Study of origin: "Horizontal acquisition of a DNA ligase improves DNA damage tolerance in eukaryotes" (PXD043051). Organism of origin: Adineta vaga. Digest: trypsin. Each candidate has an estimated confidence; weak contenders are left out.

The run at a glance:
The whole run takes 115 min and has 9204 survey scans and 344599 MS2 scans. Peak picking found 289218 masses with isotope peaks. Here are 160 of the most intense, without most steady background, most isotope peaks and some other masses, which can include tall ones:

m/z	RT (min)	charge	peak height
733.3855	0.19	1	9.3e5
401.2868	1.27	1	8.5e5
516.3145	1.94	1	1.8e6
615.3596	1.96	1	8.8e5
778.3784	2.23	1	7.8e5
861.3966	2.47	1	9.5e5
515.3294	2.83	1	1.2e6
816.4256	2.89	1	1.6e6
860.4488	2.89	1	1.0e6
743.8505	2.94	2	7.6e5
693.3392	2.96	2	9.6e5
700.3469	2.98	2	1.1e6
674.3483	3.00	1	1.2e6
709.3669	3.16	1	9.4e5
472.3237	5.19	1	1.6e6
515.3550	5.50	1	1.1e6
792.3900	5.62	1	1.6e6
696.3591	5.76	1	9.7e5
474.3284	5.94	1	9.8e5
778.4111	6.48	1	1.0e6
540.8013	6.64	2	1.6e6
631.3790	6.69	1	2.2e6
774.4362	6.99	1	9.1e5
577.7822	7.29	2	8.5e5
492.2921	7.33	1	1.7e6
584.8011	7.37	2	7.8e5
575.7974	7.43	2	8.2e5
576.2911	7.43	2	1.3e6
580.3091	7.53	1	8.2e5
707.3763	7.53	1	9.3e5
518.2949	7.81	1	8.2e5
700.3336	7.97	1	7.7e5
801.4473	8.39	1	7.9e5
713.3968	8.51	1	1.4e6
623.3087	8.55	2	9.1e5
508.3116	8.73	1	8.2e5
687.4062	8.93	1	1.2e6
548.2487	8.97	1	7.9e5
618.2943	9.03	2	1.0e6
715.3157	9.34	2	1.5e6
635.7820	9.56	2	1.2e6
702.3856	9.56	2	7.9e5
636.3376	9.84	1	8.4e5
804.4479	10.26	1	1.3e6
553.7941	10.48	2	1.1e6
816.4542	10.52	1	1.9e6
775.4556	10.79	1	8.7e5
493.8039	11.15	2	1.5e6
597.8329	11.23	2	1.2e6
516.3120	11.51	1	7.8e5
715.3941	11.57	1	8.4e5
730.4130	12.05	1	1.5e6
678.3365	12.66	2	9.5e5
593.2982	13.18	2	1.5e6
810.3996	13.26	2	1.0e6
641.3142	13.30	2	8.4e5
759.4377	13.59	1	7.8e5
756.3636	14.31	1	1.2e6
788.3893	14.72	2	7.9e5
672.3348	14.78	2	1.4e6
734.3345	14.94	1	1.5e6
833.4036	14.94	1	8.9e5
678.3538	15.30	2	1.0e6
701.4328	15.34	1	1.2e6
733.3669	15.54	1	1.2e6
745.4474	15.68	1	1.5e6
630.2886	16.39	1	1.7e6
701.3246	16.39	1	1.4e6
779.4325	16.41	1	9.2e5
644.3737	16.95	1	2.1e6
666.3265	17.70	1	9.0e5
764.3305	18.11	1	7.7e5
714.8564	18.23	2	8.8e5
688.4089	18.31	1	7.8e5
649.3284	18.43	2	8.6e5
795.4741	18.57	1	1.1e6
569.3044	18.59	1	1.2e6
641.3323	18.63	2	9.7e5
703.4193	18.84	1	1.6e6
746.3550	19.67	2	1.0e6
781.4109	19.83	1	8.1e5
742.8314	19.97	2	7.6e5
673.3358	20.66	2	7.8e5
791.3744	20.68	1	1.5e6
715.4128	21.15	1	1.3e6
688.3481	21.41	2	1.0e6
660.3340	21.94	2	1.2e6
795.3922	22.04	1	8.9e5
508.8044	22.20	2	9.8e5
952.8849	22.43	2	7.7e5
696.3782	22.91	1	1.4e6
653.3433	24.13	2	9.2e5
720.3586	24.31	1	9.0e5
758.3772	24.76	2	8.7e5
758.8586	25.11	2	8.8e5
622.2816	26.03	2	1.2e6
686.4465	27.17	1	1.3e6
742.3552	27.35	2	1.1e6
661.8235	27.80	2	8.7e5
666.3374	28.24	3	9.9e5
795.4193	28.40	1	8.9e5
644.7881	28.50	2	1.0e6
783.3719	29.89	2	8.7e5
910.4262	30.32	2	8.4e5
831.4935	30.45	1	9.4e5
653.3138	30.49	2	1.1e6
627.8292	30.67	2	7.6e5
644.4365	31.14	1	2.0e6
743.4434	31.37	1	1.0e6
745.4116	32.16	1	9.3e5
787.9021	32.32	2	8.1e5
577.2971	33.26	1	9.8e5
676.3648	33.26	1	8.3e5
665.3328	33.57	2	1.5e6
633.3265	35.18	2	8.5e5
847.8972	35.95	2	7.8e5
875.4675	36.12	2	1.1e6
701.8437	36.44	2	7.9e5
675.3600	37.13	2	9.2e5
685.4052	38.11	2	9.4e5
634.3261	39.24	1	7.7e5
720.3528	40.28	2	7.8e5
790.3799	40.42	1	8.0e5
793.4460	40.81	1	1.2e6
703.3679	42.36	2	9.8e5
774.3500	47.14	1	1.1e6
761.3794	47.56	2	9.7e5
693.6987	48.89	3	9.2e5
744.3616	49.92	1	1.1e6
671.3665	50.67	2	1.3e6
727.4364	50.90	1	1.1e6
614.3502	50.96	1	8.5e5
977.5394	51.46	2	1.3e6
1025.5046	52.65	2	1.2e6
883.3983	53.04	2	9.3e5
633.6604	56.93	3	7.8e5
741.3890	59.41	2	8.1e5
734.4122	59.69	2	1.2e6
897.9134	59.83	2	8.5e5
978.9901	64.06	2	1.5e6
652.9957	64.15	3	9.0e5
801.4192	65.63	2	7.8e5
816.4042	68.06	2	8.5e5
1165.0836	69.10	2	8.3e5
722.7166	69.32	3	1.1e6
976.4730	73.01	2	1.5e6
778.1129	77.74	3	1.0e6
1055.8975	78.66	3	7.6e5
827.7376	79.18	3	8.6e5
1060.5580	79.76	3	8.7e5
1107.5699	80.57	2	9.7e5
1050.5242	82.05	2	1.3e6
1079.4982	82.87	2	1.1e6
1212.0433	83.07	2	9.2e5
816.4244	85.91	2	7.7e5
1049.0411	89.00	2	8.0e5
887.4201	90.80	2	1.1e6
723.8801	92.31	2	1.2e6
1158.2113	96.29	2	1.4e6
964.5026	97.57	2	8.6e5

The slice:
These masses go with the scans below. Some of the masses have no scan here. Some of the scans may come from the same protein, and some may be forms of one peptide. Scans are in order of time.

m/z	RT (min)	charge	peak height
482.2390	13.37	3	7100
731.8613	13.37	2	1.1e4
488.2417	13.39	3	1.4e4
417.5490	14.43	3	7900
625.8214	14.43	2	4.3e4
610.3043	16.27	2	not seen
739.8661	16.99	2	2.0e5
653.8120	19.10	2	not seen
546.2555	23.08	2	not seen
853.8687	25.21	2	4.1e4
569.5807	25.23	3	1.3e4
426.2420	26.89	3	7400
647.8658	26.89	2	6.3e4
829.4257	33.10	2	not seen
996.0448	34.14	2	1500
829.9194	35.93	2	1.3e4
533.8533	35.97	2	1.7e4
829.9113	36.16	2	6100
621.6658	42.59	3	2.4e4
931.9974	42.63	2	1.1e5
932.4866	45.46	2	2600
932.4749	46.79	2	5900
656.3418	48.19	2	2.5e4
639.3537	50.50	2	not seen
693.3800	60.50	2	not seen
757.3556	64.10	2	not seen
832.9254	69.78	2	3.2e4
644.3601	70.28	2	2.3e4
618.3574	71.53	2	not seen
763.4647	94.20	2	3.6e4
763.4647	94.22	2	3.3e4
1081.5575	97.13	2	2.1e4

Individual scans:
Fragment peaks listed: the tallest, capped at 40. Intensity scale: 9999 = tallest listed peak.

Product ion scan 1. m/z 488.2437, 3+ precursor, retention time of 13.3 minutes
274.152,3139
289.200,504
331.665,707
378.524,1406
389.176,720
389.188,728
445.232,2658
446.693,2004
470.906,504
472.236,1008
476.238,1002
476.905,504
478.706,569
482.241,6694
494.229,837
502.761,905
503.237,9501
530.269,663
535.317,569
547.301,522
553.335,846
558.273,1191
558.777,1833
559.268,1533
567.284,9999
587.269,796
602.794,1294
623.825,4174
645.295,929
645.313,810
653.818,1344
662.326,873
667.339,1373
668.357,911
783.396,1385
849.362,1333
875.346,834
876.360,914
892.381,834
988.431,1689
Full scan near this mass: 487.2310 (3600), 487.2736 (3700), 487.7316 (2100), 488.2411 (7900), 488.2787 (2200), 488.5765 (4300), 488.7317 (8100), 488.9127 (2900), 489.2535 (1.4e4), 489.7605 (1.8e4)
Matches:
#1 ESIKLDDDSERR [0.99]
Protein: TATA-binding protein interacting (TIP20) domain-containing protein (BJG266_LOCUS14315, A0A814JMV6, Adineta steineri)
Peak annotations:
  274.152 y4^2+
  331.665 y5^2+
  378.524 y9^3+
  389.176 y6^2+
  445.232 y11^3+
  446.693 y7^2+
  482.241 parent-H2O^3+
  494.229 y8-H2O^2+
  503.237 y8^2+
  530.269 y4-NH3
  547.301 y4
  553.335 b5-H2O
  558.273 y9-H2O^2+
  558.777 y9-NH3^2+
  567.284 y9^2+
  623.825 y10^2+
  645.295 y5-NH3
  662.326 y5
  667.339 y11^2+
  668.357 b6-H2O
  783.396 b7-H2O
  875.346 y7-NH3
  892.381 y7
  988.431 y8-NH3

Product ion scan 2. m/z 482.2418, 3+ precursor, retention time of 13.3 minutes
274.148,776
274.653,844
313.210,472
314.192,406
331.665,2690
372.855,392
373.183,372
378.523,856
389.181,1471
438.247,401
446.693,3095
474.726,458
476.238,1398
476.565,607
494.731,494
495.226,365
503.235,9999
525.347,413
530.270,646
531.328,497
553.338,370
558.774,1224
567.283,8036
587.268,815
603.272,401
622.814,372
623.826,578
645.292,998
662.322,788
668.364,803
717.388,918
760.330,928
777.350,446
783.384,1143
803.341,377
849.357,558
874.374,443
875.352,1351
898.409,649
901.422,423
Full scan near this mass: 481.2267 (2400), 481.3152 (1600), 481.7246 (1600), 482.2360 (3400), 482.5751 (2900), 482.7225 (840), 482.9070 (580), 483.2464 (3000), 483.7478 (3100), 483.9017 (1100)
Against scan 1, the neutral mass is about 18.01 Da lighter. Shared peaks include that scan's y5, y5^2+, y6^2+, y7^2+, y8^2+, y9^2+, y9^3+ and y10^2+.
Matches:
#1 [Glu->pyro-Glu]-ESIKLDDDSERR [0.70]
Protein: TATA-binding protein interacting (TIP20) domain-containing protein (BJG266_LOCUS14315, A0A814JMV6, Adineta steineri), if the peptide is right
Peak annotations:
  274.148 y4^2+
  313.210 y2-H2O
  314.192 y2-NH3
  331.665 y5^2+
  373.183 int SER
  378.523 y9^3+
  389.181 y6^2+
  446.693 y7^2+
  476.238 parent-H2O^3+
  476.565 parent-NH3^3+
  503.235 y8^2+
  530.270 y4-NH3
  553.338 b5
  558.774 y9-NH3^2+
  567.283 y9^2+
  623.826 y10^2+
  645.292 y5-NH3
  662.322 y5
  668.364 b6
  760.330 y6-NH3
  777.350 y6
  783.384 b7
  874.374 y7-H2O
  875.352 y7-NH3
  898.409 b8

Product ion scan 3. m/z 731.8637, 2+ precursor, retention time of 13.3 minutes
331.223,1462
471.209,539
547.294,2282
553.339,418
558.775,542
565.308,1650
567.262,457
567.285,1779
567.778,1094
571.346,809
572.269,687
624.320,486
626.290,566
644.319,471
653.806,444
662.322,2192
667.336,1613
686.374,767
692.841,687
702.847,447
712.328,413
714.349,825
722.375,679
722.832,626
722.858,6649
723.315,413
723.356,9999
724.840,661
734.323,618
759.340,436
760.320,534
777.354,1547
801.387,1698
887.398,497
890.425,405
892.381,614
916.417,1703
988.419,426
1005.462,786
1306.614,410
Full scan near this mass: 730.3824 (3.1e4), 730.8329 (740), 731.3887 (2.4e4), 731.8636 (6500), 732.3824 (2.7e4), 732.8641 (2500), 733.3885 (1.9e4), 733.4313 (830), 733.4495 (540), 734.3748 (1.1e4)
Same neutral mass as scan 1, in a different charge state and at about the same time. Recurring here: that scan's y4, y5, y7, y9^2+ and y11^2+.
Matches:
#1 ESIKLDDDSERR [0.99]
Protein: TATA-binding protein interacting (TIP20) domain-containing protein (BJG266_LOCUS14315, A0A814JMV6, Adineta steineri)
Peak annotations:
  331.223 y2
  547.294 y4
  553.339 b5-H2O
  558.775 y9-NH3^2+
  567.285 y9^2+
  571.346 b5
  644.319 y5-H2O
  662.322 y5
  667.336 y11^2+
  686.374 b6
  722.858 parent-H2O^2+
  723.356 parent-NH3^2+
  759.340 y6-H2O
  760.320 y6-NH3
  777.354 y6
  801.387 b7
  892.381 y7
  916.417 b8
  988.419 y8-NH3
  1005.462 y8

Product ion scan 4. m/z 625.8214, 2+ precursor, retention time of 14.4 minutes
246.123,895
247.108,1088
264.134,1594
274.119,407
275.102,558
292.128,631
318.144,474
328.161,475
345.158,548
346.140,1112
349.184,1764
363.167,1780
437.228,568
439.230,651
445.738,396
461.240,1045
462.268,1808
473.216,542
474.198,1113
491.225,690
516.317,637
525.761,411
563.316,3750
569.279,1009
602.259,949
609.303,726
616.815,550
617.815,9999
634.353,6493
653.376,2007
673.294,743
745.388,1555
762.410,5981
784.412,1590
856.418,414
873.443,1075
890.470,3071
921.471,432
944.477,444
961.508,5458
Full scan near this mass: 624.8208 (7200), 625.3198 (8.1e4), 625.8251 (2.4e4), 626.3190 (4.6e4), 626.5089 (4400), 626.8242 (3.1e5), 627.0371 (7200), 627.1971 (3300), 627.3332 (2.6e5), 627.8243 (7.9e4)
Matches:
#1 LSEHMHEIVR [0.90]
Protein: TATA-binding protein interacting (TIP20) domain-containing protein (BJG266_LOCUS14315, A0A814JMV6, Adineta steineri)
Peak annotations:
  461.240 y7^2+
  516.317 y4
  525.761 y8^2+
  569.279 y9^2+
  616.815 parent-H2O^2+
  653.376 y5
  784.412 y6
  921.471 y7

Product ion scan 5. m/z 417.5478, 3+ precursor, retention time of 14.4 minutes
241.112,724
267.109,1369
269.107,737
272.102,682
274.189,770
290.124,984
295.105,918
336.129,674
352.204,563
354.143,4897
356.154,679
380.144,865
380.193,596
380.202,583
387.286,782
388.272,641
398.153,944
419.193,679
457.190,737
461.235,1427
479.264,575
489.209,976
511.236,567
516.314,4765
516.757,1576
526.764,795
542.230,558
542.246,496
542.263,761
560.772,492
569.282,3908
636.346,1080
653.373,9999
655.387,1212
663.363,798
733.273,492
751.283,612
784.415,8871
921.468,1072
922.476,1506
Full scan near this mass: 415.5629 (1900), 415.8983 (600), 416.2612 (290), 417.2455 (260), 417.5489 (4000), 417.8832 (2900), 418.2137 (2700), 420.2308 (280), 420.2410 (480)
Same neutral mass as scan 4, at another charge and at about the same time. The peaks in common include scan 4's y4, y5, y6, y7, y7^2+ and y9^2+.
Matches:
#1 LSEHMHEIVR [0.99]
Protein: TATA-binding protein interacting (TIP20) domain-containing protein (BJG266_LOCUS14315, A0A814JMV6, Adineta steineri)
Peak annotations:
  241.112 int HM-CO
  267.109 int EH
  269.107 int HM
  274.189 y2
  336.129 int SEH-H2O
  354.143 int SEH
  380.193 int HEI
  461.235 y7^2+
  479.264 int HEIV
  511.236 int MHEI
  516.314 y4
  516.757 y8-H2O^2+
  560.772 y9-NH3^2+
  569.282 y9^2+
  636.346 y5-NH3
  653.373 y5
  784.415 y6
  921.468 y7

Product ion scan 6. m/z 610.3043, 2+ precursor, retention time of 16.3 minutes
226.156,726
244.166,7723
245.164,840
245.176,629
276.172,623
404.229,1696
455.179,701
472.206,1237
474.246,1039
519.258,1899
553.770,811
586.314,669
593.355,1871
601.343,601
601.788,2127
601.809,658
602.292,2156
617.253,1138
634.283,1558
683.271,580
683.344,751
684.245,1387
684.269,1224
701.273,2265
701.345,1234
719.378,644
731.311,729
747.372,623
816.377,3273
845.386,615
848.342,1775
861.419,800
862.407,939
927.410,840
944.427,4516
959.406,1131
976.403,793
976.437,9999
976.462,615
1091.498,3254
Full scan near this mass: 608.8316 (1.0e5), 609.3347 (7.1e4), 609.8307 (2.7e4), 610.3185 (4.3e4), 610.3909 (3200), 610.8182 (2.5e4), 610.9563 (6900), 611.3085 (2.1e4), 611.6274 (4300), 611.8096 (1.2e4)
Matches:
#1 KFQDDLNDPK [0.99]
Protein: TATA-binding protein interacting (TIP20) domain-containing protein (BJG266_LOCUS14315, A0A814JMV6, Adineta steineri)
Peak annotations:
  226.156 y2-H2O
  244.166 y2
  276.172 b2
  404.229 b3
  472.206 int QDDL
  519.258 b4
  586.314 y5
  601.788 parent-NH3^2+
  602.292 parent-NH3^2+ M+1
  617.253 b5-NH3
  634.283 b5
  683.344 y6-H2O
  701.345 y6
  747.372 b6
  816.377 y7
  861.419 b7
  927.410 y8-NH3
  944.427 y8
  959.406 b8-NH3
  976.437 b8
  1091.498 y9

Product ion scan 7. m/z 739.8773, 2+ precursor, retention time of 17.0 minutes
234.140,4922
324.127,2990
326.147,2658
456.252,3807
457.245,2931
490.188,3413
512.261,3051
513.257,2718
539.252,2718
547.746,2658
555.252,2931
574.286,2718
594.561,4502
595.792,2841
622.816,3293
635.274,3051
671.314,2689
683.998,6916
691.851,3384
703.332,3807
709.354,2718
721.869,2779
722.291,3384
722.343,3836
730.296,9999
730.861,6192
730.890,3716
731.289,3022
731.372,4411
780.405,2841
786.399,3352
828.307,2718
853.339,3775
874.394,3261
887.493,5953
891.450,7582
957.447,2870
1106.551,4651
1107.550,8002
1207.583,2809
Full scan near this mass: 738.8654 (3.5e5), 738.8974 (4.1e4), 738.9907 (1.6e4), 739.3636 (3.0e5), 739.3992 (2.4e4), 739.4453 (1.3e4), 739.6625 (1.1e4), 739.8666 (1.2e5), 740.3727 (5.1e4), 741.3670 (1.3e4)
Matches:
#1 SLATTNSGATNNISK [0.60]
Protein: TATA-binding protein interacting (TIP20) domain-containing protein (BJG266_LOCUS14315, A0A814JMV6, Adineta steineri), if the peptide is right
Peak annotations:
  456.252 b5-H2O
  595.792 y12-NH3^2+
  730.861 parent-H2O^2+
  731.372 parent-NH3^2+
  786.399 y8-H2O
  891.450 y9
  1106.551 y11
  1207.583 y12

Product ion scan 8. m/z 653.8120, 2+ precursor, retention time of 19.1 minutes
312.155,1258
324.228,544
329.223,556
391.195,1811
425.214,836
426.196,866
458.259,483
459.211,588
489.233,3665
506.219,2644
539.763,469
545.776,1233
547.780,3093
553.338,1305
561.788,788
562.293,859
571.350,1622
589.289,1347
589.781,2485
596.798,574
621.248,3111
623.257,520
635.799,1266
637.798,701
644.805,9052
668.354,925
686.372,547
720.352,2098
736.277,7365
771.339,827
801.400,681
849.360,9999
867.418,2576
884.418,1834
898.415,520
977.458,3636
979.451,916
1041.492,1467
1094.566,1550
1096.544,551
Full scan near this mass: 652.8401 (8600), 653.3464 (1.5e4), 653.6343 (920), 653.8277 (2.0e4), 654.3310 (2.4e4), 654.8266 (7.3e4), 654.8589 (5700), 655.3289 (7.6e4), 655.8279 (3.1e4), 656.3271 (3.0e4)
Against scan 1, the neutral mass is about 156.10 Da lighter. Moved by the same mass, divided by the ion's charge: that scan's y4 to 391.195 (y3 here), y5 to 506.219 (y4 here), y7 to 736.277 (y6 here), y9^2+ to 489.233 (y8^2+ here), y10^2+ to 545.776 (y9^2+ here).
Matches:
#1 ESIKLDDDSER [0.99]
Protein: TATA-binding protein interacting (TIP20) domain-containing protein (BJG266_LOCUS14315, A0A814JMV6, Adineta steineri)
Peak annotations:
  312.155 b3-H2O
  391.195 y3
  458.259 b4
  489.233 y8^2+
  506.219 y4
  545.776 y9^2+
  553.338 b5-H2O
  571.350 b5
  589.289 y10^2+
  621.248 y5
  644.805 parent-H2O^2+
  686.372 b6
  736.277 y6
  801.400 b7
  849.360 y7
  898.415 b8-H2O
  977.458 y8

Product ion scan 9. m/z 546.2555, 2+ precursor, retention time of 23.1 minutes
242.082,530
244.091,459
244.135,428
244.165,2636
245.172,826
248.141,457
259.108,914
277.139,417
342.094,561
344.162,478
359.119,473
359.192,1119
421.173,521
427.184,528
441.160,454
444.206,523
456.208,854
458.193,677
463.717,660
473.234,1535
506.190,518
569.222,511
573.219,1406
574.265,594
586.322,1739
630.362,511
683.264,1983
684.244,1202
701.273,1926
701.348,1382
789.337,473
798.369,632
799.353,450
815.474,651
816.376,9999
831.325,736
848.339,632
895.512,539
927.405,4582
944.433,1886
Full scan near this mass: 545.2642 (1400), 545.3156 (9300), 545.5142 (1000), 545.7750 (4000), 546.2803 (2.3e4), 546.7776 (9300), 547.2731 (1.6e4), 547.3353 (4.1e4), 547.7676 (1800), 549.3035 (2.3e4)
Against scan 6, this peptide measures about 128.10 Da lighter. Shared peaks include scan 6's y2, y5, y6, y7 and y8. Moved by the same mass: that scan's b5 to 506.190 (b4 here), b8 to 848.339 (b7 here).
Matches:
#1 FQDDLNDPK [0.99]
Protein: TATA-binding protein interacting (TIP20) domain-containing protein (BJG266_LOCUS14315, A0A814JMV6, Adineta steineri)
Peak annotations:
  244.091 int QD
  244.165 y2
  248.141 a2
  259.108 b2-NH3
  359.119 int QDD
  359.192 y3
  456.208 y4-NH3
  463.717 y8-H2O^2+
  473.234 y4
  506.190 b4
  586.322 y5
  701.348 y6
  798.369 y7-H2O
  799.353 y7-NH3
  816.376 y7
  831.325 b7-NH3
  848.339 b7
  927.405 y8-NH3
  944.433 y8

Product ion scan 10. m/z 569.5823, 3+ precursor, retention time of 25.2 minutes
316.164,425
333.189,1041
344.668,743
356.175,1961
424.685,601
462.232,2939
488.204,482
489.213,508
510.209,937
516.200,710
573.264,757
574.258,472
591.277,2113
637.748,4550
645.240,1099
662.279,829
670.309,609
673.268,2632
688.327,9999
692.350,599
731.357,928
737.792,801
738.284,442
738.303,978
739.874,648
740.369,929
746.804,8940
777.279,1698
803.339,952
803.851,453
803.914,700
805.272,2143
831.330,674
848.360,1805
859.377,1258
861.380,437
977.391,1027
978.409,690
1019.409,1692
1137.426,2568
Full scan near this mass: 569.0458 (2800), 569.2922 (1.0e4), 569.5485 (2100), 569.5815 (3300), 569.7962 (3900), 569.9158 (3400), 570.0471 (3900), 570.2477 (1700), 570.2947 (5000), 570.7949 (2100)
Matches:
#1 TLFAHC[Carbamidomethyl]EC[Carbamidomethyl]PEEGTR [0.99]
Protein: TATA-binding protein interacting (TIP20) domain-containing protein (BJG266_LOCUS14315, A0A814JMV6, Adineta steineri)
Peak annotations:
  316.164 y3-NH3
  333.189 y3
  344.668 y6^2+
  356.175 int FAH
  424.685 y7^2+
  462.232 y4
  510.209 b8^2+
  516.200 int FAHC[Carbamidomethyl]
  573.264 y5-H2O
  591.277 y5
  637.748 y10^2+
  670.309 y6-H2O
  673.268 y11^2+
  688.327 y6
  737.792 y12-H2O^2+
  738.284 y12-NH3^2+
  746.804 y12^2+
  803.339 y13^2+
  831.330 y7-NH3
  848.360 y7
  859.377 b7
  977.391 y8
  1019.409 b8
  1137.426 y9

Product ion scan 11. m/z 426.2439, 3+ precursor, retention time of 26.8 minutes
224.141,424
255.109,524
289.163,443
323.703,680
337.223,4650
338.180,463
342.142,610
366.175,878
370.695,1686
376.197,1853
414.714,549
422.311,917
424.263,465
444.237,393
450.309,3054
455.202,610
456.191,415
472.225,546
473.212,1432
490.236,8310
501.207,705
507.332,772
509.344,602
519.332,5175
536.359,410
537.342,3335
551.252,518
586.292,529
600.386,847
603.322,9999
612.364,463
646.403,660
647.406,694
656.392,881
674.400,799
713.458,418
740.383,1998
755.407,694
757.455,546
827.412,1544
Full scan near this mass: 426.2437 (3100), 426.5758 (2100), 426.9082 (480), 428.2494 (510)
Matches: unassigned

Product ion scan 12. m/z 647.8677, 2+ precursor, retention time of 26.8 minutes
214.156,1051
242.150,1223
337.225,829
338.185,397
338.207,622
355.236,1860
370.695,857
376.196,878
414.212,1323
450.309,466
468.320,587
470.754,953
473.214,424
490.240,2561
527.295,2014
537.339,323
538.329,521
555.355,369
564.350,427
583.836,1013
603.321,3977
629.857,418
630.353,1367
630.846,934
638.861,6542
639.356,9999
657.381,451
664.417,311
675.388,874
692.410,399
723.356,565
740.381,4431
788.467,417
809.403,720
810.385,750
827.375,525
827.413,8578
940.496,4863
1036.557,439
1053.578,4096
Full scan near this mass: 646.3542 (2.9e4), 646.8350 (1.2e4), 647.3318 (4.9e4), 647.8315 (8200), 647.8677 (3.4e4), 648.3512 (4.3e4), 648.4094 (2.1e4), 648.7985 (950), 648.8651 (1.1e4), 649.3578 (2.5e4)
Matches:
#1 QILLSHLNSNR [0.99]
Protein: TATA-binding protein interacting (TIP20) domain-containing protein (BJG266_LOCUS14315, A0A814JMV6, Adineta steineri)
Peak annotations:
  214.156 a2
  242.150 b2
  337.225 b3-H2O
  338.185 int LSH
  338.207 b3-NH3
  355.236 b3
  370.695 y6^2+
  376.196 y3
  414.212 y7^2+
  450.309 b4-H2O
  468.320 b4
  470.754 y8^2+
  473.214 y4-NH3
  490.240 y4
  527.295 y9^2+
  537.339 b5-H2O
  538.329 b5-NH3
  555.355 b5
  583.836 y10^2+
  603.321 y5
  638.861 parent-H2O^2+
  639.356 parent-NH3^2+
  664.417 a6
  675.388 b6-NH3
  692.410 b6
  723.356 y6-NH3
  740.381 y6
  788.467 b7-NH3
  809.403 y7-H2O
  810.385 y7-NH3
  827.413 y7
  940.496 y8
  1036.557 y9-NH3
  1053.578 y9

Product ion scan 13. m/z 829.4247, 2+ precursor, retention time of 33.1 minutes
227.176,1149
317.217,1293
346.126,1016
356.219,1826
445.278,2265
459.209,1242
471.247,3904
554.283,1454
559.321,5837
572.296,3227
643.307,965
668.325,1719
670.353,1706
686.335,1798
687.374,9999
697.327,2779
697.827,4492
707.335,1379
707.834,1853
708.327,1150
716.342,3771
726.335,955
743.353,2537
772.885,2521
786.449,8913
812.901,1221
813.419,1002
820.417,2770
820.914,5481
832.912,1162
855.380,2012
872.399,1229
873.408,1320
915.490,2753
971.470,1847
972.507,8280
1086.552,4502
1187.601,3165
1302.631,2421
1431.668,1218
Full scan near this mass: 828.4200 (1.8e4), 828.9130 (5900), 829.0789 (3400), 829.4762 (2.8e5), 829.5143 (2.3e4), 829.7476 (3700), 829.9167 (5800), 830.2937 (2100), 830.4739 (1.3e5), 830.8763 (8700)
Matches:
#1 LLEDTNGEVQNQAVK [0.99]
Protein: TATA-binding protein interacting (TIP20) domain-containing protein (BJG266_LOCUS14315, A0A814JMV6, Adineta steineri)
Peak annotations:
  227.176 b2
  317.217 y3
  346.126 int EDT
  356.219 b3
  445.278 y4
  459.209 int LEDT
  471.247 b4
  554.283 b5-H2O
  559.321 y5
  572.296 b5
  643.307 y12-NH3^2+
  668.325 b6-H2O
  670.353 y6-NH3
  686.335 b6
  687.374 y6
  707.335 y13-H2O^2+
  707.834 y13-NH3^2+
  716.342 y13^2+
  726.335 b7-NH3
  743.353 b7
  772.885 y14^2+
  786.449 y7
  820.417 parent-H2O^2+
  820.914 parent-NH3^2+
  855.380 b8-NH3
  872.399 b8
  873.408 b8 M+1
  915.490 y8
  971.470 b9
  972.507 y9
  1086.552 y10
  1187.601 y11
  1302.631 y12
  1431.668 y13

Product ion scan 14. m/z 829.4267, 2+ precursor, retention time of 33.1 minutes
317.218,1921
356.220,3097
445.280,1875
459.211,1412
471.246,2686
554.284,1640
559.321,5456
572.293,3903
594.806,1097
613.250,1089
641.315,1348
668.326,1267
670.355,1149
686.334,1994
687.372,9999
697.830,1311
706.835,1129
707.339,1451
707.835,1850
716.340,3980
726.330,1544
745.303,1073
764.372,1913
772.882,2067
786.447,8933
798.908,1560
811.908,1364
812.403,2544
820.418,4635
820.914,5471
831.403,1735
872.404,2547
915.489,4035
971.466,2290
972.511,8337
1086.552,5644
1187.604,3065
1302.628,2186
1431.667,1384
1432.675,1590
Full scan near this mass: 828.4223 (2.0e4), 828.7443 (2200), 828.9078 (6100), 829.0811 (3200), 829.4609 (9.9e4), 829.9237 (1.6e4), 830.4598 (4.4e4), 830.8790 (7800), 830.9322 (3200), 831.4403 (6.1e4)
Same precursor as scan 13 and at about the same time. Shared peaks include scan 13's y8, y9, y10, y11, y12, y13, y13^2+ and y14^2+.
Matches:
#1 LLEDTNGEVQNQAVK [0.99]
Protein: TATA-binding protein interacting (TIP20) domain-containing protein (BJG266_LOCUS14315, A0A814JMV6, Adineta steineri)
Peak annotations:
  317.218 y3
  356.220 b3
  445.280 y4
  459.211 int LEDT
  471.246 b4
  554.284 b5-H2O
  559.321 y5
  572.293 b5
  668.326 b6-H2O
  670.355 y6-NH3
  686.334 b6
  687.372 y6
  707.339 y13-H2O^2+
  707.835 y13-NH3^2+
  716.340 y13^2+
  726.330 b7-NH3
  764.372 y14-NH3^2+
  772.882 y14^2+
  786.447 y7
  820.418 parent-H2O^2+
  820.914 parent-NH3^2+
  872.404 b8
  915.489 y8
  971.466 b9
  972.511 y9
  1086.552 y10
  1187.604 y11
  1302.628 y12
  1431.667 y13
  1432.675 y13 M+1

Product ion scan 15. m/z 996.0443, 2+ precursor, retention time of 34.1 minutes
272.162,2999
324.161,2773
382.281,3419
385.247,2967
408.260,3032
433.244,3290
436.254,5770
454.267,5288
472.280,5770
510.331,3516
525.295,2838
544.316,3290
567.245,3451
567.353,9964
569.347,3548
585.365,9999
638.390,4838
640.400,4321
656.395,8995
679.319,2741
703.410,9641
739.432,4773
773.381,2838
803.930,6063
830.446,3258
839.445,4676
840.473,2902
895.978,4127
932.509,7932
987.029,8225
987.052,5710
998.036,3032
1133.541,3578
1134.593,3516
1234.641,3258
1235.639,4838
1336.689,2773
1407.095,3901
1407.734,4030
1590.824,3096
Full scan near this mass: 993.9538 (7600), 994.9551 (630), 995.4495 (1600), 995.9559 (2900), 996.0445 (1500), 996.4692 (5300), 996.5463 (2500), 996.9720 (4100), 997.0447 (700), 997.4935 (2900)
Matches:
#1 TVIASLATTNSGATNNISKK [0.90]
Protein: TATA-binding protein interacting (TIP20) domain-containing protein (BJG266_LOCUS14315, A0A814JMV6, Adineta steineri)
Peak annotations:
  272.162 int IAS
  385.247 b4
  454.267 b5-H2O
  472.280 b5
  567.353 b6-H2O
  585.365 b6
  638.390 b7-H2O
  656.395 b7
  703.410 y6
  739.432 b8-H2O
  803.930 y16^2+
  830.446 y17-H2O^2+
  839.445 y17^2+
  840.473 b9-H2O
  895.978 y18^2+
  932.509 y9
  987.029 parent-H2O^2+
  1234.641 y12
  1235.639 y12 M+1

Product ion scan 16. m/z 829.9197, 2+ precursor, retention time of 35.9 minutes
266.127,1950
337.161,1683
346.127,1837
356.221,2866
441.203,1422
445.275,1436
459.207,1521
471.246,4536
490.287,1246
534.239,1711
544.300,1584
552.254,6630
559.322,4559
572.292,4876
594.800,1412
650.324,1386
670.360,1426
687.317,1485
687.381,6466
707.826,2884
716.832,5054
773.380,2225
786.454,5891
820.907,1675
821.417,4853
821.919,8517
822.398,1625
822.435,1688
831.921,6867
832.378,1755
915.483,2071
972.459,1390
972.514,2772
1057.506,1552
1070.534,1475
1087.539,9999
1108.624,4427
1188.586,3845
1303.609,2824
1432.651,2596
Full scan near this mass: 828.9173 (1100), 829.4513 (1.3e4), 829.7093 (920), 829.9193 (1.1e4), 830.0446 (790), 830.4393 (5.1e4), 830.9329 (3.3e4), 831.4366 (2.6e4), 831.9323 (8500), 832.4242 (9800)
Against scan 14, the neutral mass is about 0.99 Da heavier. Recurring here: scan 14's b4, b5, y4, y5, y6, y7, y8 and y9. Moved by the same mass: that scan's b6 to 687.317, b9 to 972.459, y10 to 1087.539, y11 to 1188.586, y12 to 1303.609.
Matches:
#1 LLEDTN[Deamidated]GEVQNQAVK [0.99]
Protein: TATA-binding protein interacting (TIP20) domain-containing protein (BJG266_LOCUS14315, A0A814JMV6, Adineta steineri)
Peak annotations:
  346.127 int EDT
  356.221 b3
  445.275 y4
  459.207 int LEDT
  471.246 b4
  544.300 a5
  559.322 y5
  572.292 b5
  594.800 y11^2+
  670.360 y6-NH3
  687.317 b6
  687.381 y6
  707.826 y13-H2O^2+
  716.832 y13^2+
  773.380 y14^2+
  786.454 y7
  820.907 parent-H2O^2+
  821.417 parent-NH3^2+
  821.919 parent-NH3^2+ M+1
  915.483 y8
  972.459 b9
  972.514 y9
  1087.539 y10
  1188.586 y11
  1303.609 y12
  1432.651 y13

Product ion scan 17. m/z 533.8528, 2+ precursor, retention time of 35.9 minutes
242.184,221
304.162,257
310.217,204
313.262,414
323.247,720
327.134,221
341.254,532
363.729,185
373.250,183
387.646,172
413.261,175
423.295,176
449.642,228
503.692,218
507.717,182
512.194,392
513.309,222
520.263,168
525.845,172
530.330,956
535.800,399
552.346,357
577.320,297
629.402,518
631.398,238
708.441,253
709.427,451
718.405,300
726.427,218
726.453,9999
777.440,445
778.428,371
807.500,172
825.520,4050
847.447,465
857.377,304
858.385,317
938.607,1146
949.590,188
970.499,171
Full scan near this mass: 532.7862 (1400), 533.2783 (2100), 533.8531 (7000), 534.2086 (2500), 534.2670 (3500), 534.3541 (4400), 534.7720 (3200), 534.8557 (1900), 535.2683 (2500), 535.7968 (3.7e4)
Matches:
#1 KIVPVLIER [0.99]
Protein: TATA-binding protein interacting (TIP20) domain-containing protein (BJG266_LOCUS14315, A0A814JMV6, Adineta steineri)
Peak annotations:
  242.184 b2
  304.162 y2
  313.262 a3
  323.247 b3-H2O
  341.254 b3
  363.729 y6^2+
  413.261 y7^2+
  423.295 int PVLI
  513.309 y4-NH3
  530.330 y4
  629.402 y5
  708.441 y6-H2O
  709.427 y6-NH3
  726.453 y6
  807.500 y7-H2O
  825.520 y7
  938.607 y8

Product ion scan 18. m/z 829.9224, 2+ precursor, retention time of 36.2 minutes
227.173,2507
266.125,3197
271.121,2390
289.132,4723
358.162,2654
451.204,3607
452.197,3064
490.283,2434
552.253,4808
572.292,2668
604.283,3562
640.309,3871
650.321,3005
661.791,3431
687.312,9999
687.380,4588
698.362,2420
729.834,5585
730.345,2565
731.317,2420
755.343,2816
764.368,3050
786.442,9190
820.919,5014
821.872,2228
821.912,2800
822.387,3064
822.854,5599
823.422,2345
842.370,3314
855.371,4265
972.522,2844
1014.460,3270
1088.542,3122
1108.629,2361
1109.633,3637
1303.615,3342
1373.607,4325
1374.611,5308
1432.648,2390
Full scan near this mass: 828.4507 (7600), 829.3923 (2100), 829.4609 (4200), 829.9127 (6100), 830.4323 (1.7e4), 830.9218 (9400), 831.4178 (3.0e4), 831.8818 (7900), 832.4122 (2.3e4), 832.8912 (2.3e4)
The same precursor as scan 16 and at about the same time. Shared peaks include scan 16's b5, b6, y6, y7, y9, y12 and y13.
Matches:
#1 LLEDTN[Deamidated]GEVQNQAVK [0.70]
Protein: TATA-binding protein interacting (TIP20) domain-containing protein (BJG266_LOCUS14315, A0A814JMV6, Adineta steineri), if the peptide is right
Peak annotations:
  227.173 b2
  358.162 int LED
  572.292 b5
  687.312 b6
  687.380 y6
  764.368 y14-H2O^2+
  786.442 y7
  820.919 parent-H2O^2+
  855.371 b8-H2O
  972.522 y9
  1303.615 y12
  1432.648 y13

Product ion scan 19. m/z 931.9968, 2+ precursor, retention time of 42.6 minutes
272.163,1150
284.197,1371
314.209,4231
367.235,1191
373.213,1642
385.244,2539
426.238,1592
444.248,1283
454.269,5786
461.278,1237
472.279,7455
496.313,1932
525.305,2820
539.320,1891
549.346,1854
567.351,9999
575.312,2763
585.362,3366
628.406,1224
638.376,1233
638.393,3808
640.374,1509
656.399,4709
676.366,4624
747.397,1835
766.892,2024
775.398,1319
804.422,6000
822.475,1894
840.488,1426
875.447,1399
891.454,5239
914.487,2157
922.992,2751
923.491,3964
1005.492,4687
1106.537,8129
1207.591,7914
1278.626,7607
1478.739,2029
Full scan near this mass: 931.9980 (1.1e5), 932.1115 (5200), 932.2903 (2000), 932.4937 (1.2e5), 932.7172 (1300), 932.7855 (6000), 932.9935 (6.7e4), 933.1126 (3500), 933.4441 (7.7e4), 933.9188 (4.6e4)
Relative to scan 15, this peptide measures about 128.10 Da lighter. Recurring here: that scan's b4, b5, b6 and b7. Moved by the same mass, divided by the ion's charge: that scan's y6 to 575.312 (y5 here), y9 to 804.422 (y8 here), y12 to 1106.537 (y11 here), y17^2+ to 775.398 (y16^2+ here).
Matches:
#1 TVIASLATTNSGATNNISK [0.99]
Protein: TATA-binding protein interacting (TIP20) domain-containing protein (BJG266_LOCUS14315, A0A814JMV6, Adineta steineri)
Peak annotations:
  272.163 int IAS
  284.197 int VIA
  314.209 b3
  367.235 b4-H2O
  385.244 b4
  444.248 y4-NH3
  454.269 b5-H2O
  461.278 y4
  472.279 b5
  567.351 b6-H2O
  575.312 y5
  585.362 b6
  628.406 a7
  638.393 b7-H2O
  656.399 b7
  676.366 y6
  747.397 y7
  766.892 y16-NH3^2+
  775.398 y16^2+
  804.422 y8
  840.488 b9-H2O
  891.454 y9
  922.992 parent-H2O^2+
  923.491 parent-NH3^2+
  1005.492 y10
  1106.537 y11
  1207.591 y12
  1278.626 y13
  1478.739 y15

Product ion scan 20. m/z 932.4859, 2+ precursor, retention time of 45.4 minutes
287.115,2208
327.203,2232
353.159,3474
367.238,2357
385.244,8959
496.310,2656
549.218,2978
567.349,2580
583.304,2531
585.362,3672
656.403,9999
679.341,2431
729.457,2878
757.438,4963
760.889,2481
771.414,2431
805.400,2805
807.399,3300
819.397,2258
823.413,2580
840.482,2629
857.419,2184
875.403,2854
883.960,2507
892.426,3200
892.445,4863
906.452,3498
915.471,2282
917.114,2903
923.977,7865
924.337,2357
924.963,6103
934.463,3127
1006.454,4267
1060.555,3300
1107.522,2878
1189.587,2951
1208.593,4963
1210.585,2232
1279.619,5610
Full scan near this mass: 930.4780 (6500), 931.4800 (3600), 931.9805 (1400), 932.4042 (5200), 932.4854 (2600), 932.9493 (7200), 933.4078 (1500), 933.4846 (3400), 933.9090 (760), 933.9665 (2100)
Matches:
#1 TVIASLATTNSGATNN[Deamidated]ISK [0.40]
#2 TVIASLATTNSGATN[Deamidated]NISK [0.40]
Protein: TATA-binding protein interacting (TIP20) domain-containing protein (BJG266_LOCUS14315, A0A814JMV6, Adineta steineri), if the peptide is right
Peak annotations (best match):
  367.238 b4-H2O
  385.244 b4
  567.349 b6-H2O
  585.362 b6
  656.403 b7
  729.457 a8
  757.438 b8
  805.400 y8
  823.413 y17-H2O^2+
  840.482 b9-H2O
  875.403 y9-NH3
  892.445 y9
  923.977 parent-NH3^2+
  1107.522 y11
  1208.593 y12
  1279.619 y13

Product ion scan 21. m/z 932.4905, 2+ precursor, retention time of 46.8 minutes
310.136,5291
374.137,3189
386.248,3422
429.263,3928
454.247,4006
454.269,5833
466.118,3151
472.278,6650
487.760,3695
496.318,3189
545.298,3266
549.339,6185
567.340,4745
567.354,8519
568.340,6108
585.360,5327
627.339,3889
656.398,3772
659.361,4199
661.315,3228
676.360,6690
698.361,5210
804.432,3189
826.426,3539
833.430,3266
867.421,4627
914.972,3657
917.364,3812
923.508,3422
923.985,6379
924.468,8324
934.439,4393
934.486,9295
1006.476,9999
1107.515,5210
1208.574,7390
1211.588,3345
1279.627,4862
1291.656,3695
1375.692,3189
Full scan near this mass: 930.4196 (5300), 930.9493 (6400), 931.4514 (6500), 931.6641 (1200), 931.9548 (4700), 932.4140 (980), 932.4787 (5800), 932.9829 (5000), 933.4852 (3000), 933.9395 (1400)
Relative to scan 19, the neutral mass is about 0.99 Da heavier. Shared peaks include scan 19's b5, b6, b7, y6 and y8. Shifted by that mass: that scan's y10 to 1006.476, y11 to 1107.515, y12 to 1208.574, y13 to 1279.627.
Matches:
#1 TVIASLATTN[Deamidated]SGATNNISK [0.85]
Protein: TATA-binding protein interacting (TIP20) domain-containing protein (BJG266_LOCUS14315, A0A814JMV6, Adineta steineri)
Peak annotations:
  454.269 b5-H2O
  472.278 b5
  567.354 b6-H2O
  585.360 b6
  656.398 b7
  676.360 y6
  804.432 y8
  923.985 parent-NH3^2+
  1006.476 y10
  1107.515 y11
  1208.574 y12
  1279.627 y13
  1375.692 y14-NH3

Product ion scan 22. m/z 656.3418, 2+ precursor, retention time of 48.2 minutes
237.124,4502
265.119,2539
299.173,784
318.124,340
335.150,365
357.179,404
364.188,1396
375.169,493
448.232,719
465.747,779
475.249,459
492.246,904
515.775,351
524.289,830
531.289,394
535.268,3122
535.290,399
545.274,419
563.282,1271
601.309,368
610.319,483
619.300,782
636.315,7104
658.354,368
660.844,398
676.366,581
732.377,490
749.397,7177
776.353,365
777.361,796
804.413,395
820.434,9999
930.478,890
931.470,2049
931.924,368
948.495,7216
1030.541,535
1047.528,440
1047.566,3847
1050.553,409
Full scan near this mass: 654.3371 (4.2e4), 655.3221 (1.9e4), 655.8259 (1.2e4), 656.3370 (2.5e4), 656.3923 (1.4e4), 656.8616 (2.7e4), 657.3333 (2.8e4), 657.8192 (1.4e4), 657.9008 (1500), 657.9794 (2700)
Matches:
#1 TYVQALTSIC[Carbamidomethyl]R [0.99]
Protein: TATA-binding protein interacting (TIP20) domain-containing protein (BJG266_LOCUS14315, A0A814JMV6, Adineta steineri)
Peak annotations:
  237.124 a2
  265.119 b2
  299.173 int VQA
  318.124 y2-NH3
  335.150 y2
  364.188 b3
  448.232 y3
  465.747 y8-H2O^2+
  492.246 b4
  515.775 y9-NH3^2+
  524.289 y9^2+
  535.268 y4
  535.290 a5
  545.274 b5-H2O
  563.282 b5
  636.315 y5
  658.354 b6-H2O
  676.366 b6
  732.377 y6-NH3
  749.397 y6
  820.434 y7
  930.478 y8-H2O
  931.470 y8-NH3
  948.495 y8
  1030.541 y9-NH3
  1047.566 y9

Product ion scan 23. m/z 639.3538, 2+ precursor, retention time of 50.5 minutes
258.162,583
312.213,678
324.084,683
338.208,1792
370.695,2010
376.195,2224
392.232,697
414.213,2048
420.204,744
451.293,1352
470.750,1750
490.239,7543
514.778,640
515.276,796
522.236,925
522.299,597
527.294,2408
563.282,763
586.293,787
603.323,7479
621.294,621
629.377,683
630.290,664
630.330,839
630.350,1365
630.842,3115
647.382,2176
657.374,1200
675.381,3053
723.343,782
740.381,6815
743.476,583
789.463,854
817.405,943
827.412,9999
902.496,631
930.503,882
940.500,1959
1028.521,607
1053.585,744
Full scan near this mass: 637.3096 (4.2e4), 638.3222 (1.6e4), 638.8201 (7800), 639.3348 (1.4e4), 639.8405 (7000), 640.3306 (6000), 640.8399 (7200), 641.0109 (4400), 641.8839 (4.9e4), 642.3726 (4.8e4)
Against scan 12, the neutral mass is about 17.03 Da lighter. The peaks in common include that scan's y6, y6^2+, y7, y7^2+, y8, y8^2+, y9 and y9^2+. Shifted by that mass: scan 12's b3 to 338.208, b4 to 451.293, b6 to 675.381.
Matches:
#1 [Gln->pyro-Glu]-QILLSHLNSNR [0.99]
Protein: TATA-binding protein interacting (TIP20) domain-containing protein (BJG266_LOCUS14315, A0A814JMV6, Adineta steineri)
Peak annotations:
  338.208 b3
  370.695 y6^2+
  376.195 y3
  414.213 y7^2+
  451.293 b4
  470.750 y8^2+
  490.239 y4
  527.294 y9^2+
  586.293 y5-NH3
  603.323 y5
  630.350 parent-H2O^2+
  630.842 parent-NH3^2+
  657.374 b6-H2O
  675.381 b6
  740.381 y6
  827.412 y7
  940.500 y8
  1053.585 y9

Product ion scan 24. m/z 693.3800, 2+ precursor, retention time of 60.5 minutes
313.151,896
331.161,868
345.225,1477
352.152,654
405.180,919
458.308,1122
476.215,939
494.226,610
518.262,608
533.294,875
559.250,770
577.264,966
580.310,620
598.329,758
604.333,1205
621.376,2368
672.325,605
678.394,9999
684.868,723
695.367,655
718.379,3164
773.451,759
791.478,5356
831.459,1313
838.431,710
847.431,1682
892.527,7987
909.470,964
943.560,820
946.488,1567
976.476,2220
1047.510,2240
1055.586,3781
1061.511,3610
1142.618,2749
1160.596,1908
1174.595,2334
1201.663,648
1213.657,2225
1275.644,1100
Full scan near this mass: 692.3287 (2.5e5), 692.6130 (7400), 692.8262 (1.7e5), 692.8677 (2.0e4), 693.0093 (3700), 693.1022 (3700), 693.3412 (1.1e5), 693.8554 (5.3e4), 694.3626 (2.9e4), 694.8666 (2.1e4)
Matches:
#1 TAASYTLGYIGIR [0.99]
Protein: TATA-binding protein interacting (TIP20) domain-containing protein (BJG266_LOCUS14315, A0A814JMV6, Adineta steineri)
Peak annotations:
  313.151 b4-H2O
  331.161 b4
  345.225 y3
  352.152 int SYT
  458.308 y4
  476.215 b5-H2O
  494.226 b5
  577.264 b6-H2O
  598.329 y11-H2O^2+
  621.376 y5
  678.394 y6
  684.868 parent-NH3^2+
  791.478 y7
  892.527 y8
  1055.586 y9
  1142.618 y10
  1213.657 y11

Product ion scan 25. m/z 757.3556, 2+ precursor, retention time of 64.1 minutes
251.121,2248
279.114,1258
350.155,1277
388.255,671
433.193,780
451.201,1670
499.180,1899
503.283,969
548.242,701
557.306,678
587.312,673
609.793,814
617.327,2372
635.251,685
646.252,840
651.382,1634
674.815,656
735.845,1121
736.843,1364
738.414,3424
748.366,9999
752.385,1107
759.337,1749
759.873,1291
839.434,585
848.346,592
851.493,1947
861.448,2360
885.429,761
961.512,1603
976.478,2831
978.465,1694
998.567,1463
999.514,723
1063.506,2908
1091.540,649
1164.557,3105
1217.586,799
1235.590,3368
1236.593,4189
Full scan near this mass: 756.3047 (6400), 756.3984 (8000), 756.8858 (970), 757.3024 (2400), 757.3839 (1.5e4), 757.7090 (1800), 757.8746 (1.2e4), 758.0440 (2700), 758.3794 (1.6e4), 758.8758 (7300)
Matches:
#1 FMATSDLMNDLQK [0.99]
Protein: TATA-binding protein interacting (TIP20) domain-containing protein (BJG266_LOCUS14315, A0A814JMV6, Adineta steineri)
Peak annotations:
  251.121 a2
  279.114 b2
  350.155 b3
  388.255 y3
  433.193 b4-H2O
  451.201 b4
  503.283 y4
  609.793 y11-NH3^2+
  617.327 y5
  635.251 b6-H2O
  674.815 y12-H2O^2+
  748.366 y6
  861.448 y7
  976.478 y8
  1063.506 y9
  1164.557 y10
  1217.586 y11-H2O
  1235.590 y11
  1236.593 y11 M+1

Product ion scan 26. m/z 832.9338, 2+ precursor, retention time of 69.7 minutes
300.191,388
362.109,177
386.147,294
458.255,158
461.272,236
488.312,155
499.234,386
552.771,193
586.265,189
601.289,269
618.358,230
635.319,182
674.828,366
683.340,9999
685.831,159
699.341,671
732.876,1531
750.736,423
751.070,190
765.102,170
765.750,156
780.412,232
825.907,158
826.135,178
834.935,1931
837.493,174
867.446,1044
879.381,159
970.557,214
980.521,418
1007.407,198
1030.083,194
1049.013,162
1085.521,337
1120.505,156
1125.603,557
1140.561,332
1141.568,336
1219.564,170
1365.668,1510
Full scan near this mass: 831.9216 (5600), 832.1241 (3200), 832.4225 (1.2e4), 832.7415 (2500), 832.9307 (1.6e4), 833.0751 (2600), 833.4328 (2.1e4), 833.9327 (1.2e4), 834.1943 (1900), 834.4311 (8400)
Matches:
#1 SLVPQC[Carbamidomethyl]ISYEELVK [0.99]
Protein: TATA-binding protein interacting (TIP20) domain-containing protein (BJG266_LOCUS14315, A0A814JMV6, Adineta steineri)
Peak annotations:
  300.191 b3
  386.147 int PQC[Carbamidomethyl]
  488.312 y4
  499.234 int PQC[Carbamidomethyl]I
  586.265 int PQC[Carbamidomethyl]IS
  674.828 y11-NH3^2+
  683.340 y11^2+
  732.876 y12^2+
  780.412 y6
  867.446 y7
  980.521 y8
  1140.561 y9
  1141.568 y9 M+1
  1365.668 y11

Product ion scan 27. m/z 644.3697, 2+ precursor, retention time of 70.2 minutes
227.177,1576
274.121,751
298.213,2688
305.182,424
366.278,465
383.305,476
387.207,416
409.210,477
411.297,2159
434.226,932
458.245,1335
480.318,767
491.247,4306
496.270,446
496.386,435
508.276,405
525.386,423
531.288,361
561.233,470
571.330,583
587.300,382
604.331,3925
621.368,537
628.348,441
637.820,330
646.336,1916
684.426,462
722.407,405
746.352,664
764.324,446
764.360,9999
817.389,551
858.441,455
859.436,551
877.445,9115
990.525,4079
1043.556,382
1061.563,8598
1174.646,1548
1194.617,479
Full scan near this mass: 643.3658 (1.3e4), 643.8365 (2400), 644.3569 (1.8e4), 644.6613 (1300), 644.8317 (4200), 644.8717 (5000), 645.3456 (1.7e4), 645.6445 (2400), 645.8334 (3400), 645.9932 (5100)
Matches:
#1 ILALLC[Carbamidomethyl]LGETGK [0.99]
Protein: TATA-binding protein interacting (TIP20) domain-containing protein (BJG266_LOCUS14315, A0A814JMV6, Adineta steineri)
Peak annotations:
  227.177 b2
  274.121 int LC[Carbamidomethyl]
  298.213 b3
  305.182 y3
  383.305 a4
  387.207 int LLC[Carbamidomethyl]
  411.297 b4
  434.226 y4
  458.245 int ALLC[Carbamidomethyl]
  491.247 y5
  531.288 y10^2+
  587.300 y6-NH3
  604.331 y6
  746.352 y7-H2O
  764.360 y7
  859.436 y8-H2O
  877.445 y8
  990.525 y9
  1043.556 y10-H2O
  1061.563 y10
  1174.646 y11

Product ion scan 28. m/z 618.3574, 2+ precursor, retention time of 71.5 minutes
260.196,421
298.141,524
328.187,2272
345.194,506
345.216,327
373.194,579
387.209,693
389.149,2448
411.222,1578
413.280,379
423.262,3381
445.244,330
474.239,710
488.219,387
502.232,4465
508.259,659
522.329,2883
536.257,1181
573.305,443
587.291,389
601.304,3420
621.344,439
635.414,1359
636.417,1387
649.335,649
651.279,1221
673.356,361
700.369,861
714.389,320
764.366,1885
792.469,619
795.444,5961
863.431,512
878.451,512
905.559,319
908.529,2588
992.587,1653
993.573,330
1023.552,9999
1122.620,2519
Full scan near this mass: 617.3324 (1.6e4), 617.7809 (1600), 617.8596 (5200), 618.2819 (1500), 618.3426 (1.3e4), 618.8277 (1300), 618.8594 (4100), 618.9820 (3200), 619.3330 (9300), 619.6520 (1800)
Matches:
#1 IVDIC[Carbamidomethyl]IVYLK [0.99]
Protein: TATA-binding protein interacting (TIP20) domain-containing protein (BJG266_LOCUS14315, A0A814JMV6, Adineta steineri)
Peak annotations:
  260.196 y2
  328.187 b3
  373.194 int C[Carbamidomethyl]IV
  387.209 int IC[Carbamidomethyl]I
  389.149 int DIC[Carbamidomethyl]
  423.262 y3
  488.219 int VDIC[Carbamidomethyl]
  502.232 int DIC[Carbamidomethyl]I
  522.329 y4
  536.257 int C[Carbamidomethyl]IVY
  573.305 a5
  601.304 b5
  635.414 y5
  714.389 b6
  795.444 y6
  908.529 y7
  1023.552 y8
  1122.620 y9

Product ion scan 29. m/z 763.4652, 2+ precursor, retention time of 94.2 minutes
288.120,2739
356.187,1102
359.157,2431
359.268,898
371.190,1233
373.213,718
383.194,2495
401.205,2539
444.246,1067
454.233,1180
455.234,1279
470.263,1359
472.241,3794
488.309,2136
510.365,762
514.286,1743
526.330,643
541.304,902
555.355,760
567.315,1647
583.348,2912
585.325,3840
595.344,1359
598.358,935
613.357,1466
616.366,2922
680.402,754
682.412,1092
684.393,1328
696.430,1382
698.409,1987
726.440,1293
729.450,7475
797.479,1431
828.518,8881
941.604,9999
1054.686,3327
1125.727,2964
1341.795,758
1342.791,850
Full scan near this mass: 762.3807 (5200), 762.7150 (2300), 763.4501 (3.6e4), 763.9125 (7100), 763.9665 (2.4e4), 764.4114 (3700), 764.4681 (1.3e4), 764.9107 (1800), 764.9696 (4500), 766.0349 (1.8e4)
Matches:
#1 IASEALLVLQELVK [0.99]
Protein: TATA-binding protein interacting (TIP20) domain-containing protein (BJG266_LOCUS14315, A0A814JMV6, Adineta steineri)
Peak annotations:
  288.120 int ASE
  359.157 int ASEA
  359.268 y3
  383.194 b4-H2O
  401.205 b4
  444.246 a5
  454.233 b5-H2O
  470.263 int VLQE
  472.241 b5
  488.309 y4
  567.315 b6-H2O
  585.325 b6
  598.358 y5-H2O
  616.366 y5
  680.402 b7-H2O
  698.409 b7
  729.450 y6
  797.479 b8
  828.518 y7
  941.604 y8
  1054.686 y9
  1125.727 y10
  1341.795 y12
  1342.791 y12 M+1

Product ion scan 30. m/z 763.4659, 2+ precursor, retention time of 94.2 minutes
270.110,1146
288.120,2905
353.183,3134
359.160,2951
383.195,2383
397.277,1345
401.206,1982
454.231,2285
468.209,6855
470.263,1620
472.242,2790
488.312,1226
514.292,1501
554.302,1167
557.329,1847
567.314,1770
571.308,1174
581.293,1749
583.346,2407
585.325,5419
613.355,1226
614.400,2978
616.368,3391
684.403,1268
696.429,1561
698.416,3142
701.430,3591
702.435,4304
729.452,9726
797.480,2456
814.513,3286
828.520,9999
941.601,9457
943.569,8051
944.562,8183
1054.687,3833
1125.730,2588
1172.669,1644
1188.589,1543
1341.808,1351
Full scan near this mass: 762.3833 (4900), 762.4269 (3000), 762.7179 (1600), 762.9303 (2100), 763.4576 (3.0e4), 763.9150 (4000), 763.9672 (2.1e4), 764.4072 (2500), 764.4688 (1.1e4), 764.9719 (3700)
The same precursor as scan 29 and at about the same time. Shared peaks include that scan's y4, y5, y6, y7, y8, y9, y10 and y12.
Matches:
#1 IASEALLVLQELVK [0.99]
Protein: TATA-binding protein interacting (TIP20) domain-containing protein (BJG266_LOCUS14315, A0A814JMV6, Adineta steineri)
Peak annotations:
  270.110 int ASE-H2O
  288.120 int ASE
  359.160 int ASEA
  383.195 b4-H2O
  401.206 b4
  454.231 b5-H2O
  470.263 int VLQE
  472.242 b5
  488.312 y4
  557.329 a6
  567.314 b6-H2O
  585.325 b6
  616.368 y5
  698.416 b7
  729.452 y6
  797.480 b8
  828.520 y7
  941.601 y8
  1054.687 y9
  1125.730 y10
  1341.808 y12

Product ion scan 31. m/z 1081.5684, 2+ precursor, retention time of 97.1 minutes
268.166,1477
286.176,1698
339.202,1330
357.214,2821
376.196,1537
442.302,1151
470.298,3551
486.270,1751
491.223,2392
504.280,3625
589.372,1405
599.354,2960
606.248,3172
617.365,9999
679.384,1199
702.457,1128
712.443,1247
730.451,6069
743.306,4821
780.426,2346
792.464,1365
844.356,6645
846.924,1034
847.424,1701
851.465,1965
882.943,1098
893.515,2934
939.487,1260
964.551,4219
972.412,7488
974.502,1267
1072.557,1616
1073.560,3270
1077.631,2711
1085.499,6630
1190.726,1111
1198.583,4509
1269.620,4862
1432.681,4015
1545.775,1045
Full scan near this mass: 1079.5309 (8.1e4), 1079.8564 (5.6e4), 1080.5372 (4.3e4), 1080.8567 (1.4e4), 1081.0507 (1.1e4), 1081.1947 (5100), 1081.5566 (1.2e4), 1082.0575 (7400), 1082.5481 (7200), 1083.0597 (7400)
Matches:
#1 ITALAFLYALLQ[Deamidated]THDDSIR [0.75]
Protein: TATA-binding protein interacting (TIP20) domain-containing protein (BJG266_LOCUS14315, A0A814JMV6, Adineta steineri), if the peptide is right
Peak annotations:
  268.166 b3-H2O
  286.176 b3
  357.214 int TALA
  442.302 a5
  470.298 b5
  589.372 a6
  599.354 b6-H2O
  617.365 b6
  702.457 a7
  712.443 b7-H2O
  730.451 b7
  846.924 y14^2+
  847.424 y14^2+ M+1
  893.515 b8
  964.551 b9
  974.502 y17^2+
  1072.557 parent-H2O^2+
  1077.631 b10
  1190.726 b11
  1198.583 y10
  1269.620 y11
  1432.681 y12
  1545.775 y13

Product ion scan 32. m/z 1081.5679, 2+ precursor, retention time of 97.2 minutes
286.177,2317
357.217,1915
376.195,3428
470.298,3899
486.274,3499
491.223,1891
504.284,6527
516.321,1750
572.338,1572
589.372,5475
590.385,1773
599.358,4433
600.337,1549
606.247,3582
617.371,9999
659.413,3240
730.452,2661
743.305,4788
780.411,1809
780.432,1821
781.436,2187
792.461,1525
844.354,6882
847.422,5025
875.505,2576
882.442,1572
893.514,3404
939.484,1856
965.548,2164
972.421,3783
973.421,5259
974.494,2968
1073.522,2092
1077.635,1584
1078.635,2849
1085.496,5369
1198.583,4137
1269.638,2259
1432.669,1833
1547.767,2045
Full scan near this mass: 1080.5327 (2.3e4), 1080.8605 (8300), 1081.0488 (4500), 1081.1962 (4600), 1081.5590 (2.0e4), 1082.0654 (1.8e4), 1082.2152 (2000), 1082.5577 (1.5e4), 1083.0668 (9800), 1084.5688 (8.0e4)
Matches:
#1 ITALAFLYALLQ[Deamidated]THDDSIR [0.65]
#2 ITALAFLYALLQTHDDSIR[Deamidated] [0.10]
Protein: TATA-binding protein interacting (TIP20) domain-containing protein (BJG266_LOCUS14315, A0A814JMV6, Adineta steineri), if the peptide is right
Peak annotations (best match):
  286.177 b3
  470.298 b5
  589.372 a6
  599.358 b6-H2O
  617.371 b6
  730.452 b7
  875.505 b8-H2O
  882.442 y15^2+
  893.514 b8
  972.421 y8
  974.494 y17^2+
  1077.635 b10
  1198.583 y10
  1269.638 y11

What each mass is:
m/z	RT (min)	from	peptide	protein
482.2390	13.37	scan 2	[Glu->pyro-Glu]-ESIKLDDDSERR (uncertain)	TATA-binding protein interacting (TIP20) domain-containing protein (A0A814JMV6), if the peptide is right
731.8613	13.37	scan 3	ESIKLDDDSERR	TATA-binding protein interacting (TIP20) domain-containing protein (A0A814JMV6)
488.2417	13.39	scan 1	ESIKLDDDSERR	TATA-binding protein interacting (TIP20) domain-containing protein (A0A814JMV6)
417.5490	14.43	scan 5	LSEHMHEIVR	TATA-binding protein interacting (TIP20) domain-containing protein (A0A814JMV6)
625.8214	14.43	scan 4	LSEHMHEIVR	TATA-binding protein interacting (TIP20) domain-containing protein (A0A814JMV6)
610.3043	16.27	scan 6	KFQDDLNDPK	TATA-binding protein interacting (TIP20) domain-containing protein (A0A814JMV6)
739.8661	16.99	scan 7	SLATTNSGATNNISK (uncertain)	TATA-binding protein interacting (TIP20) domain-containing protein (A0A814JMV6), if the peptide is right
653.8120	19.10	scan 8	ESIKLDDDSER	TATA-binding protein interacting (TIP20) domain-containing protein (A0A814JMV6)
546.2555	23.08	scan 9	FQDDLNDPK	TATA-binding protein interacting (TIP20) domain-containing protein (A0A814JMV6)
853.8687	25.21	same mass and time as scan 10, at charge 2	TLFAHC[Carbamidomethyl]EC[Carbamidomethyl]PEEGTR	TATA-binding protein interacting (TIP20) domain-containing protein (A0A814JMV6)
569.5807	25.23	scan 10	TLFAHC[Carbamidomethyl]EC[Carbamidomethyl]PEEGTR	TATA-binding protein interacting (TIP20) domain-containing protein (A0A814JMV6)
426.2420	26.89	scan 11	unassigned	-
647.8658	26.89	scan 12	QILLSHLNSNR	TATA-binding protein interacting (TIP20) domain-containing protein (A0A814JMV6)
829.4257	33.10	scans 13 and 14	LLEDTNGEVQNQAVK	TATA-binding protein interacting (TIP20) domain-containing protein (A0A814JMV6)
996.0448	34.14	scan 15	TVIASLATTNSGATNNISKK	TATA-binding protein interacting (TIP20) domain-containing protein (A0A814JMV6)
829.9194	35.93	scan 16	LLEDTN[Deamidated]GEVQNQAVK	TATA-binding protein interacting (TIP20) domain-containing protein (A0A814JMV6)
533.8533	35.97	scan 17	KIVPVLIER	TATA-binding protein interacting (TIP20) domain-containing protein (A0A814JMV6)
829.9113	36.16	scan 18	LLEDTN[Deamidated]GEVQNQAVK (uncertain)	TATA-binding protein interacting (TIP20) domain-containing protein (A0A814JMV6), if the peptide is right
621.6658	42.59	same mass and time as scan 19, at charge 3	TVIASLATTNSGATNNISK	TATA-binding protein interacting (TIP20) domain-containing protein (A0A814JMV6)
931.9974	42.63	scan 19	TVIASLATTNSGATNNISK	TATA-binding protein interacting (TIP20) domain-containing protein (A0A814JMV6)
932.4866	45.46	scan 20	TVIASLATTNSGATNN[Deamidated]ISK (only a guess)	TATA-binding protein interacting (TIP20) domain-containing protein (A0A814JMV6), if the peptide is right
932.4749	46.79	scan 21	TVIASLATTN[Deamidated]SGATNNISK	TATA-binding protein interacting (TIP20) domain-containing protein (A0A814JMV6)
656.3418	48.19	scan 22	TYVQALTSIC[Carbamidomethyl]R	TATA-binding protein interacting (TIP20) domain-containing protein (A0A814JMV6)
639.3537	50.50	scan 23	[Gln->pyro-Glu]-QILLSHLNSNR	TATA-binding protein interacting (TIP20) domain-containing protein (A0A814JMV6)
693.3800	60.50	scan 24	TAASYTLGYIGIR	TATA-binding protein interacting (TIP20) domain-containing protein (A0A814JMV6)
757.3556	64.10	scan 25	FMATSDLMNDLQK	TATA-binding protein interacting (TIP20) domain-containing protein (A0A814JMV6)
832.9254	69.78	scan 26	SLVPQC[Carbamidomethyl]ISYEELVK	TATA-binding protein interacting (TIP20) domain-containing protein (A0A814JMV6)
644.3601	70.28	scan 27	ILALLC[Carbamidomethyl]LGETGK	TATA-binding protein interacting (TIP20) domain-containing protein (A0A814JMV6)
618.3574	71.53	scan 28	IVDIC[Carbamidomethyl]IVYLK	TATA-binding protein interacting (TIP20) domain-containing protein (A0A814JMV6)
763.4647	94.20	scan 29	IASEALLVLQELVK	TATA-binding protein interacting (TIP20) domain-containing protein (A0A814JMV6)
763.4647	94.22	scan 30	IASEALLVLQELVK	TATA-binding protein interacting (TIP20) domain-containing protein (A0A814JMV6)
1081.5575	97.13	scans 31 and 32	ITALAFLYALLQ[Deamidated]THDDSIR (uncertain)	TATA-binding protein interacting (TIP20) domain-containing protein (A0A814JMV6), if the peptide is right

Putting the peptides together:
- Scans 1, 3, 4, 5, 6, 8, 9, 10, 12, 13, 14, 15, 16, 17, 19, 21, 22, 23, 24, 25, 26, 27, 28, 29 and 30: 18 peptides of TATA-binding protein interacting (TIP20) domain-containing protein (BJG266_LOCUS14315, A0A814JMV6, Adineta steineri). These scans cover residues 10-34, 42-56, 101-120, 184-194, 252-262, 268-277, 327-336, 404-412, 609-622, 840-853, 919-928, 935-946, 974-986 and 1039-1052 of its 1352 residues. Scans 2, 7, 18, 20, 31 and 32 may belong here too.